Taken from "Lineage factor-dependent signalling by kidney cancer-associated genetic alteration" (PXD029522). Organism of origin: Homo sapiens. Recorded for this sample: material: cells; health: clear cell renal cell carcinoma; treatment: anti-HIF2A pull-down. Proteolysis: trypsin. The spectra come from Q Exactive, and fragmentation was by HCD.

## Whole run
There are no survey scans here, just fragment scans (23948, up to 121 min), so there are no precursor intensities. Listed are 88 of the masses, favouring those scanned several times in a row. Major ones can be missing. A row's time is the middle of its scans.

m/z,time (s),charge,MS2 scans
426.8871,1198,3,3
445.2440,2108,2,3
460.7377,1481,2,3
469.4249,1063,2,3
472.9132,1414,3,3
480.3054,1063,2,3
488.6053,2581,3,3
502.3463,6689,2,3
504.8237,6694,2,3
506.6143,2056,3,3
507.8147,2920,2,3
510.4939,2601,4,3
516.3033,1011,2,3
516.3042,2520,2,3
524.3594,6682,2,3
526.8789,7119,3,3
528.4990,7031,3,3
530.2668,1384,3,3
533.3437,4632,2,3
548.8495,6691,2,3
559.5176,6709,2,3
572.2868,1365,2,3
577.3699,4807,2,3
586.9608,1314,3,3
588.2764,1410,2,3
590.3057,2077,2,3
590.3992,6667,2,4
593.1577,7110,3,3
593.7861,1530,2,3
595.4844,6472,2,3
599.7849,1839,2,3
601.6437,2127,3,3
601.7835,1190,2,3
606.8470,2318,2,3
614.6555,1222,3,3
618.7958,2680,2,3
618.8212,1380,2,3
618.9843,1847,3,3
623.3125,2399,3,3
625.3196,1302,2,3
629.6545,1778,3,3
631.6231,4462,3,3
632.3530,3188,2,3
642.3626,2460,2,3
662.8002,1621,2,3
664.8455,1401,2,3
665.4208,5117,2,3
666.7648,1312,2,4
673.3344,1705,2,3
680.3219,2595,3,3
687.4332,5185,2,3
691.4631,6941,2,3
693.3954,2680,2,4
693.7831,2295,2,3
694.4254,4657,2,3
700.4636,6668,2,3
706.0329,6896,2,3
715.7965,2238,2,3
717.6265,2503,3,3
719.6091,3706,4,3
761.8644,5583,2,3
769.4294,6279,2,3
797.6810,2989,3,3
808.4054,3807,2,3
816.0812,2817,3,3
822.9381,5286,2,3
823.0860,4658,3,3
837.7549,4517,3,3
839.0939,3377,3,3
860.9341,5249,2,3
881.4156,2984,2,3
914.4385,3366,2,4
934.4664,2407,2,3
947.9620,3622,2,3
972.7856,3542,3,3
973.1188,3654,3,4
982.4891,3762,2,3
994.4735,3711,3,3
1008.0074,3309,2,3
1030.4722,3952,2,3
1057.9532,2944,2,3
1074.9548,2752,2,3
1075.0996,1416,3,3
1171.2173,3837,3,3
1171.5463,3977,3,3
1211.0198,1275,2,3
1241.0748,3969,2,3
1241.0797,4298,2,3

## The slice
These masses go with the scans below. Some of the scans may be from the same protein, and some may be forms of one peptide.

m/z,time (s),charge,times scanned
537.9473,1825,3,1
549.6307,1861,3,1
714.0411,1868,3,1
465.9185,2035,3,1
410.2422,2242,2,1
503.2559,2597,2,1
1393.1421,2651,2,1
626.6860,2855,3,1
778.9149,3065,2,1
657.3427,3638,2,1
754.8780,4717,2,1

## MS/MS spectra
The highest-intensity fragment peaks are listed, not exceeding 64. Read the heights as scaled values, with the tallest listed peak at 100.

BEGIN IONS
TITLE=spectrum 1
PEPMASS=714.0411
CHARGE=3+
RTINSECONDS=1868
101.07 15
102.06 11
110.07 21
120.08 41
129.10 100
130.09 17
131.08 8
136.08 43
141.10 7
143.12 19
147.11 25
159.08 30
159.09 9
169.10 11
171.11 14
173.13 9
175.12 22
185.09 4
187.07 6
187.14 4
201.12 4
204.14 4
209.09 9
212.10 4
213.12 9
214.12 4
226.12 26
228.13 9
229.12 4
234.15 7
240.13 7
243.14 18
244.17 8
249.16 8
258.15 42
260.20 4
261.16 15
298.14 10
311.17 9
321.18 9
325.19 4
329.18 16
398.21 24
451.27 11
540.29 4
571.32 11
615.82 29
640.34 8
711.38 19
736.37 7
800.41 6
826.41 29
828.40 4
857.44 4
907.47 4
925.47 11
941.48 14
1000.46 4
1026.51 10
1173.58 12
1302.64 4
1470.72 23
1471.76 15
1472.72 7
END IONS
Explained peaks: 102.06 = Imm-E, 110.07 = Imm-H, 120.08 = Imm-F, 129.10 = y1-H2O, 130.09 = y1-NH3, 131.08 = y3^2, 141.10 = int(PA-CO), 143.12 = int(VA-CO), 147.11 = y1, 159.08 = b2, 169.10 = int(PA), 171.11 = int(VA), 173.13 = int(TV-CO), 187.07 = int(DA), 201.12 = int(TV), 204.14 = y2, 214.12 = int(VN), 228.13 = int(GVA), 240.13 = b3-H2O, 243.14 = y3-H2O, 258.15 = b3, 261.16 = y3, 298.14 = int(PAE), 311.17 = b4-H2O, 329.18 = b4, 398.21 = y4, 640.34 = y5, 711.38 = y6, 826.41 = y7, 907.47 = y8-H2O, 925.47 = y8, 1026.51 = y9, 1173.58 = y10, 1302.64 = y11, 1470.72 = y13
Potential peptides:
1. TGVAVNKPAEFTVDAK(glut)HGGK	90%
Protein: Filamin-A (FLNA, P21333)

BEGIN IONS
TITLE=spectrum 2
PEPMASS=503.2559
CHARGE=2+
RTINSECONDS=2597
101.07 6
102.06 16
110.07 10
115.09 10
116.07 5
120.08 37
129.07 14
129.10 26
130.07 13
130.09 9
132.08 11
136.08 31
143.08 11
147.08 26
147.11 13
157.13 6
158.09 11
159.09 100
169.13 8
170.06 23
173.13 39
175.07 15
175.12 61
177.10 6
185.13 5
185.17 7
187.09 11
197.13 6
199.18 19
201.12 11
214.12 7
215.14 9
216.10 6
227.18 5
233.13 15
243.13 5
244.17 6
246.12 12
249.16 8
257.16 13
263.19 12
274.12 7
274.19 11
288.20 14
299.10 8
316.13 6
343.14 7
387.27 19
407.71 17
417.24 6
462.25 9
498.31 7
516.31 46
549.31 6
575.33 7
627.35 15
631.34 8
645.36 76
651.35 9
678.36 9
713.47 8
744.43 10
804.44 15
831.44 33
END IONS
Explained peaks: 102.06 = Imm-E, 147.08 = a2, 158.09 = y1-NH3, 159.09 = Imm-W, 175.07 = b2, 175.12 = y1, 215.14 = int(EL-CO), 243.13 = int(EL), 246.12 = int(SW-CO), 257.16 = y2-NH3, 274.12 = int(SW), 274.19 = y2, 316.13 = int(WE), 343.14 = b3-H2O, 387.27 = y3, 407.71 = y6-NH3^2, 498.31 = y4-H2O, 516.31 = y4, 627.35 = y5-H2O, 645.36 = y5, 831.44 = y6
Potential peptides:
1. SSWEELVR	99%
Protein: Ubiquitin carboxyl-terminal hydrolase 25 (USP25, Q9UHP3)

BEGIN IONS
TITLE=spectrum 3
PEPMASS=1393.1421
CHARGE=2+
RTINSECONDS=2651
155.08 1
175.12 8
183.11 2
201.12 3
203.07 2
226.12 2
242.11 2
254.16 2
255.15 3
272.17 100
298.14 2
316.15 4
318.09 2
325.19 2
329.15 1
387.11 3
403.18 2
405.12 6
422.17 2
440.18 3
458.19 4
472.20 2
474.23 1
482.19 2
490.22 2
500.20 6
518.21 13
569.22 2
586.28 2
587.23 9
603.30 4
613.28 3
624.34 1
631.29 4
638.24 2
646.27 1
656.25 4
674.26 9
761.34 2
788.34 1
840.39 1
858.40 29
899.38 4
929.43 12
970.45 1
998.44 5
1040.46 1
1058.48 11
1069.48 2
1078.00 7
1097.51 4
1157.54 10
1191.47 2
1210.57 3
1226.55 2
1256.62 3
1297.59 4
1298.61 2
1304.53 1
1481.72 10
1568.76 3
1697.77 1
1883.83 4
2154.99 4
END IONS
Explained peaks: 155.08 = int(PG), 175.12 = y1, 183.11 = b2-H2O, 201.12 = b2, 203.07 = int(SD), 226.12 = int(PQ), 242.11 = int(PGS), 254.16 = y2-H2O, 255.15 = y2-NH3, 272.17 = y2, 298.14 = b3-H2O, 316.15 = b3, 318.09 = int(DSD), 325.19 = int(PQV), 329.15 = int(PGSS), 403.18 = b4, 405.12 = int(SDSD), 458.19 = int(PGSSE), 472.20 = int(PGTES), 474.23 = y4, 490.22 = a5, 500.20 = b5-H2O, 518.21 = b5, 587.23 = int(PGSSEE), 603.30 = a6, 613.28 = b6-H2O, 624.34 = int(PQVVEA), 631.29 = b6, 761.34 = y7, 840.39 = y8-H2O, 858.40 = y8, 929.43 = y9, 1040.46 = y10-H2O, 1058.48 = y10, 1069.48 = y21-NH3^2, 1078.00 = y21^2, 1157.54 = y11, 1226.55 = y24-H2O^2, 1256.62 = y12, 1481.72 = y14, 1568.76 = y15, 2154.99 = y21
Potential peptides:
1. LSDSDIPGSSEESPQVVEAPGTESDPR	99%
Protein: Rho guanine nucleotide exchange factor 18 (ARHGEF18, Q6ZSZ5)

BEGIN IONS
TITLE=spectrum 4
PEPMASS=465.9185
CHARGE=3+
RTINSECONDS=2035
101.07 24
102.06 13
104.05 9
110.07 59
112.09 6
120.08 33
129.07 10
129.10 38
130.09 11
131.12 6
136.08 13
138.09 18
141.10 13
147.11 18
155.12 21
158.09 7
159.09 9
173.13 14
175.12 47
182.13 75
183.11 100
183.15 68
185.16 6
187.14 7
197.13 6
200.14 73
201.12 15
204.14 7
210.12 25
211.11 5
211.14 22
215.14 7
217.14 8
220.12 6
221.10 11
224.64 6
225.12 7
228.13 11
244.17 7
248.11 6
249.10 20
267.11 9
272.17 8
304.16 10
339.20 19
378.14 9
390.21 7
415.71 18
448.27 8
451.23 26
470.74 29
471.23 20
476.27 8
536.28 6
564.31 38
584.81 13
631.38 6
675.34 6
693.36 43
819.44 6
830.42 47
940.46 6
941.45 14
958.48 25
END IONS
Explained peaks: 101.07 = a1, 102.06 = Imm-E, 110.07 = Imm-H, 112.09 = Imm-R-NH3, 120.08 = Imm-F, 158.09 = y1-NH3, 175.12 = y1, 183.15 = int(PI-CO), 197.13 = int(VP), 200.14 = a2, 210.12 = b2-H2O, 211.11 = b2-NH3, 211.14 = int(PI), 228.13 = b2, 249.10 = int(HE-H2O), 267.11 = int(HE), 304.16 = y2, 339.20 = int(PIQ), 390.21 = y9^3, 415.71 = y6^2, 451.23 = y3, 470.74 = y7-H2O^2, 471.23 = y7-NH3^2, 476.27 = int(PIQH), 564.31 = y4, 584.81 = y9^2, 675.34 = y5-H2O, 693.36 = y5, 830.42 = y6, 940.46 = y7-H2O, 941.45 = y7-NH3, 958.48 = y7
Potential peptides:
1. QVPIQHELFER	99%
Protein: Polymerase delta-interacting protein 2 (POLDIP2, Q9Y2S7)

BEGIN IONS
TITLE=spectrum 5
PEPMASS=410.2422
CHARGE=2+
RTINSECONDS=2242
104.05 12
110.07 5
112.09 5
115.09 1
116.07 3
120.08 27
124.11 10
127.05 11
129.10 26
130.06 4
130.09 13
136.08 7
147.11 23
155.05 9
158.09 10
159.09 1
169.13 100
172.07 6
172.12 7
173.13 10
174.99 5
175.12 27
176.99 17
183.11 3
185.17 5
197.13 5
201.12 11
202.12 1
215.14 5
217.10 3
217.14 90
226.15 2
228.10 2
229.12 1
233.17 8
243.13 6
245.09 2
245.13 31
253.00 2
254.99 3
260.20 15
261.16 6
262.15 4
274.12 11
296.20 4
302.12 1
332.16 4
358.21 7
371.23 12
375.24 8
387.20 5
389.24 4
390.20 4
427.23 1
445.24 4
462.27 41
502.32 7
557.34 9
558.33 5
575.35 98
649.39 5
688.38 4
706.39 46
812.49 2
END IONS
Explained peaks: 104.05 = Imm-M, 112.09 = Imm-R-NH3, 158.09 = y1-NH3, 173.13 = int(LS-CO), 175.12 = y1, 183.11 = int(LS-H2O), 201.12 = int(LS), 217.14 = a2, 245.13 = b2, 262.15 = y2, 332.16 = int(MLS), 375.24 = y3, 445.24 = b4, 462.27 = y4, 557.34 = y5-H2O, 558.33 = b5, 575.35 = y5, 688.38 = y6-H2O, 706.39 = y6
Potential peptides:
1. IMLSLSR	99%
Protein: Ubiquitin carboxyl-terminal hydrolase 25 (USP25, Q9UHP3)

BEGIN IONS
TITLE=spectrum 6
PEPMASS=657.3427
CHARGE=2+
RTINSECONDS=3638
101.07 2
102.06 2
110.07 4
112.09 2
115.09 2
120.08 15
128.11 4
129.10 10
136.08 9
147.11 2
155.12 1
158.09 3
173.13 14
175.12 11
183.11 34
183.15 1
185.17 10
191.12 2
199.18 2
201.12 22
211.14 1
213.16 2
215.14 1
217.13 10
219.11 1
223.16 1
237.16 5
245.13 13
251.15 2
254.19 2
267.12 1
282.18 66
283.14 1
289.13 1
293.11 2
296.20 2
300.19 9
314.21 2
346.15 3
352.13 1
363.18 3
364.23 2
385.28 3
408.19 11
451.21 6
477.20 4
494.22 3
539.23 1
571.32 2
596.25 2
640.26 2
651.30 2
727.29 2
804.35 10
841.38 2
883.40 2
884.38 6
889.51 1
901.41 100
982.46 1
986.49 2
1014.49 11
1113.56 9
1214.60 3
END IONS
Explained peaks: 112.09 = Imm-R-NH3, 120.08 = Imm-F, 136.08 = Imm-Y, 158.09 = y1-NH3, 173.13 = a2, 175.12 = y1, 183.11 = b2-H2O, 183.15 = int(IP-CO), 185.17 = int(VI-CO), 201.12 = b2, 211.14 = int(IP), 213.16 = int(VI), 217.13 = int(PF-CO), 245.13 = int(PF), 282.18 = b3-H2O, 289.13 = y2-NH3, 296.20 = int(TVI-H2O), 300.19 = b3, 314.21 = int(TVI), 346.15 = y3-NH3, 352.13 = int(YMG), 363.18 = y3, 408.19 = int(PFY), 451.21 = y7^2, 477.20 = y4-NH3, 494.22 = y4, 539.23 = int(PFYM), 596.25 = int(PFYMG), 640.26 = y5-NH3, 727.29 = int(PFYMGM), 804.35 = y6, 884.38 = y7-NH3, 901.41 = y7, 1014.49 = y8, 1113.56 = y9, 1214.60 = y10
Potential peptides:
1. VTVIPFYMGMR	99%
Protein: Polymerase delta-interacting protein 2 (POLDIP2, Q9Y2S7)

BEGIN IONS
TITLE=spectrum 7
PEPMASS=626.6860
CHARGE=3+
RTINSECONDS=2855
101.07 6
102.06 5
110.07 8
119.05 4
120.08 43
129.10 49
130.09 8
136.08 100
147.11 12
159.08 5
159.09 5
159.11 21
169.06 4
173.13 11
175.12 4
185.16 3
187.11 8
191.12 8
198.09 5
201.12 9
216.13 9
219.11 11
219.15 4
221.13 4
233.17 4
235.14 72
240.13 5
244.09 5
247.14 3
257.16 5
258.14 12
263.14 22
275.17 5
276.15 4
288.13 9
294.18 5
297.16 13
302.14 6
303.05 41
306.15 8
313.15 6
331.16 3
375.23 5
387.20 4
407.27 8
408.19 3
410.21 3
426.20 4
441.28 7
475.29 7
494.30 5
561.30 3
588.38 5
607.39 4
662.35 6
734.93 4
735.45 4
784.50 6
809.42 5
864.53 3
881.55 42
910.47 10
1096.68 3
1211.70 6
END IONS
Explained peaks: 101.07 = Imm-Q, 120.08 = Imm-F, 129.10 = y1-H2O, 130.09 = y1-NH3, 136.08 = Imm-Y, 147.11 = y1, 159.08 = int(AS), 159.11 = int(SV-CO), 173.13 = int(IS-CO), 187.11 = int(SV), 191.12 = int(FA-CO), 201.12 = int(IS), 216.13 = int(SK), 219.11 = int(FA), 219.15 = int(VF-CO), 235.14 = a2, 247.14 = int(VF), 257.16 = y2-H2O, 258.14 = y2-NH3, 263.14 = b2, 275.17 = y2, 288.13 = int(FAS-H2O), 294.18 = int(PPV), 302.14 = int(SVD), 306.15 = int(FAS), 313.15 = int(DSK-H2O), 331.16 = int(DSK), 407.27 = int(PPVI), 410.21 = b3, 441.28 = y8^2, 475.29 = y4, 494.30 = int(PPVIS), 588.38 = y5, 607.39 = int(PPVISL), 734.93 = y14^2, 784.50 = y7, 864.53 = y8-NH3, 881.55 = y8, 1096.68 = y10, 1211.70 = y11
Potential peptides:
1. YVFASVDSKPPVISLQK	99%
Protein: Rho guanine nucleotide exchange factor 18 (ARHGEF18, Q6ZSZ5)

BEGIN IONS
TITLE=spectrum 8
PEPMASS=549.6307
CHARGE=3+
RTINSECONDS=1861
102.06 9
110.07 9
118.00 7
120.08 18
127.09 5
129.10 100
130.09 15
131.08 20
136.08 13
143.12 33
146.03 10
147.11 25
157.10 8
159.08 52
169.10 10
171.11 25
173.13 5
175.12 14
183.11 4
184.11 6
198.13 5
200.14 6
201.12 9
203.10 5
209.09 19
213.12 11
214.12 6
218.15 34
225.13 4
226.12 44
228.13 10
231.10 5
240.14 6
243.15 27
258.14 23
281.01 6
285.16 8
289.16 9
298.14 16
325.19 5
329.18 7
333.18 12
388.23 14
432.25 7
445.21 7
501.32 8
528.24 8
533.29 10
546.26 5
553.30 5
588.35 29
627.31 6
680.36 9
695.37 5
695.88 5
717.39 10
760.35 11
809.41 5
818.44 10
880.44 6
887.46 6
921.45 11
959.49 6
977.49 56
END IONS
Compared with scan 1, the neutral mass is about 493.23 Da lighter. Shared peaks include scan 1's b2, b3, b4 and y1. Moved by the same mass: that scan's y6 to 218.15 (y2 here), y7 to 333.18 (y3 here), y8 to 432.25 (y4 here), y10 to 680.36 (y6 here), y11 to 809.41 (y7 here).
Explained peaks: 102.06 = Imm-E, 120.08 = Imm-F, 129.10 = y1-H2O, 130.09 = y1-NH3, 131.08 = a2, 147.11 = y1, 159.08 = b2, 200.14 = y2-H2O, 201.12 = y2-NH3, 218.15 = y2, 228.13 = int(GVA), 240.14 = b3-H2O, 258.14 = b3, 285.16 = int(AVN), 298.14 = int(PAE), 329.18 = b4, 333.18 = y3, 432.25 = y4, 445.21 = int(PAEF), 533.29 = y5, 546.26 = int(PAEFT), 553.30 = y10^2, 680.36 = y6, 695.37 = y13^2, 695.88 = y13^2 iso1, 809.41 = y7, 880.44 = y8, 959.49 = y9-H2O, 977.49 = y9
Potential peptides:
1. TGVAVNKPAEFTVDAK	99%
Protein: Filamin-A (FLNA, P21333)

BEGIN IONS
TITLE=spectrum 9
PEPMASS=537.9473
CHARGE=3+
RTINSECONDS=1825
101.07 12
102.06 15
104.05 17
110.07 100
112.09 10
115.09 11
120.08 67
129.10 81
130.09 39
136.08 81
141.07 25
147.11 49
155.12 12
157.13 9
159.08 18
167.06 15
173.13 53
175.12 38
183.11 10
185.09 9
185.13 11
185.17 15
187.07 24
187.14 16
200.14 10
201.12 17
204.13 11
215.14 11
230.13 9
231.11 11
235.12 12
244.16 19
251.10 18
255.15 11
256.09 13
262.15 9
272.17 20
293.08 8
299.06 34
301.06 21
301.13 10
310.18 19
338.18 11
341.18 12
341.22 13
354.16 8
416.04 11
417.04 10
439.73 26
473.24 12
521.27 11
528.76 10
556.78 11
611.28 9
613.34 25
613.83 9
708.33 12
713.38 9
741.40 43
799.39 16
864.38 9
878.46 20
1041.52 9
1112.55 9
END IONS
Explained peaks: 101.07 = Imm-Q, 110.07 = Imm-H, 112.09 = Imm-R-NH3, 136.08 = Imm-Y, 159.08 = a2, 175.12 = y1, 187.07 = b2, 255.15 = y2-NH3, 256.09 = b3-H2O, 272.17 = y2, 439.73 = y7^2, 521.27 = y8^2, 556.78 = y9^2, 613.34 = y5, 713.38 = y12^2, 741.40 = y6, 878.46 = y7, 1041.52 = y8, 1112.55 = y9
Potential peptides:
1. ADSILAYHQQNVPR	99%
Protein: B-cell CLL/lymphoma 9-like protein (BCL9L, Q86UU0)

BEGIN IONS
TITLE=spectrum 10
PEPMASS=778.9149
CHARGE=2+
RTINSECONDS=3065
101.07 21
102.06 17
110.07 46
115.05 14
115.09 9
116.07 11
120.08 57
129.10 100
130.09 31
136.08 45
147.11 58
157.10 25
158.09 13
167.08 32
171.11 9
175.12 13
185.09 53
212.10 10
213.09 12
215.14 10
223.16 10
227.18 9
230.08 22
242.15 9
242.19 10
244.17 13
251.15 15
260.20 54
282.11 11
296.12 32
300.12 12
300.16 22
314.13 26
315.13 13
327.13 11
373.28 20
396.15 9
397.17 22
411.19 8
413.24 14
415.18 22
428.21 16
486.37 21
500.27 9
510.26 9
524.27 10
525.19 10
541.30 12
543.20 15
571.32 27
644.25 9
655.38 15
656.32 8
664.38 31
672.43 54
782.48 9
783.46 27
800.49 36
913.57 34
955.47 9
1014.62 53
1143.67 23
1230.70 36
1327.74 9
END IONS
Explained peaks: 101.07 = Imm-Q, 102.06 = Imm-E, 115.05 = b2, 129.10 = y1-H2O, 130.09 = y1-NH3, 147.11 = y1, 157.10 = int(PS-CO), 167.08 = int(PS-H2O), 185.09 = int(PS), 213.09 = int(DP), 215.14 = int(TL), 227.18 = int(LI), 230.08 = b3, 242.15 = int(LQ), 242.19 = y2-H2O, 260.20 = y2, 282.11 = int(DPS-H2O), 296.12 = int(PSE-H2O), 300.12 = int(DPS), 300.16 = int(GEL), 314.13 = int(PSE), 315.13 = int(QGE), 327.13 = b4, 373.28 = y3, 396.15 = b5-H2O, 413.24 = int(GELI), 415.18 = int(PSET), 428.21 = int(LQGE), 486.37 = y4, 525.19 = b6-H2O, 543.20 = b6, 644.25 = b7, 655.38 = y12-H2O^2, 664.38 = y12^2, 672.43 = y6, 782.48 = y7-H2O, 783.46 = y7-NH3, 800.49 = y7, 913.57 = y8, 1014.62 = y9, 1143.67 = y10, 1230.70 = y11, 1327.74 = y12
Potential peptides:
1. GGDPSETLQGELILK	99%
Protein: Rho guanine nucleotide exchange factor 18 (ARHGEF18, Q6ZSZ5)

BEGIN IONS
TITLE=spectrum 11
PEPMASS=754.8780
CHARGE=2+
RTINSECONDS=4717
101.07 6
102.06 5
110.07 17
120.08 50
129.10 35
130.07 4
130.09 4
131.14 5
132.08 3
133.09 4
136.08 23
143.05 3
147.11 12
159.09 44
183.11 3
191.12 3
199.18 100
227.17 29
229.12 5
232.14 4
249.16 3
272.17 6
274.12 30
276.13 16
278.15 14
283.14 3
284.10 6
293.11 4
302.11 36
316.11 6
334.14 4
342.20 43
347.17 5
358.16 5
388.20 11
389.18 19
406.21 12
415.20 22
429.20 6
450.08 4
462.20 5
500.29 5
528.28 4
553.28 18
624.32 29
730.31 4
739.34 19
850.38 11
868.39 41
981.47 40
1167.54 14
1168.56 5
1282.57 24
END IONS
Explained peaks: 101.07 = Imm-Q, 102.06 = Imm-E, 120.08 = Imm-F, 129.10 = y1-H2O, 130.09 = y1-NH3, 147.11 = y1, 159.09 = Imm-W, 199.18 = a2, 227.17 = b2, 229.12 = int(LD), 274.12 = int(DW-CO), 276.13 = int(FQ), 278.15 = y2, 302.11 = int(DW), 316.11 = int(EDA), 334.14 = int(DAF), 342.20 = b3, 347.17 = int(AFQ), 358.16 = int(LED), 388.20 = y3-H2O, 389.18 = y3-NH3, 406.21 = y3, 415.20 = int(LDW), 462.20 = int(DAFQ), 500.29 = a4, 528.28 = b4, 553.28 = y4, 624.32 = y5, 739.34 = y6, 850.38 = y7-H2O, 868.39 = y7, 981.47 = y8, 1282.57 = y10
Potential peptides:
1. LLDWLEDAFQMK	99%
Protein: Ubiquitin carboxyl-terminal hydrolase 25 (USP25, Q9UHP3)

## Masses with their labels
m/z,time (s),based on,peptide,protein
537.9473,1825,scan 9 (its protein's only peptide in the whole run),ADSILAYHQQNVPR,BCL9L (rests on one peptide)
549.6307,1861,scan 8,TGVAVNKPAEFTVDAK,FLNA
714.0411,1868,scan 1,TGVAVNKPAEFTVDAK(glut)HGGK,FLNA
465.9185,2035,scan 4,QVPIQHELFER,POLDIP2
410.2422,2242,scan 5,IMLSLSR,USP25
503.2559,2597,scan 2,SSWEELVR,USP25
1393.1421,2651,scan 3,LSDSDIPGSSEESPQVVEAPGTESDPR,ARHGEF18
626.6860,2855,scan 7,YVFASVDSKPPVISLQK,ARHGEF18
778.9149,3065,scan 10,GGDPSETLQGELILK,ARHGEF18
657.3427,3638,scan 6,VTVIPFYMGMR,POLDIP2
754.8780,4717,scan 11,LLDWLEDAFQMK,USP25

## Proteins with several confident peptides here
- Scans 1 and 8: 2 peptides of Filamin-A (FLNA, P21333). These scans cover residues 685-704 of its 2647 residues.
- Scans 2, 5 and 11: 3 peptides of Ubiquitin carboxyl-terminal hydrolase 25 (USP25, Q9UHP3). These scans cover residues 270-281, 631-638 and 1043-1049 of its 1055 residues.
- Scans 3, 7 and 10: 3 peptides of Rho guanine nucleotide exchange factor 18 (ARHGEF18, Q6ZSZ5). These scans cover residues 722-738, 859-873 and 953-979 of its 1361 residues.
- Scans 4 and 6: 2 peptides of Polymerase delta-interacting protein 2 (POLDIP2, Q9Y2S7). These scans cover residues 189-199 and 243-253 of its 368 residues.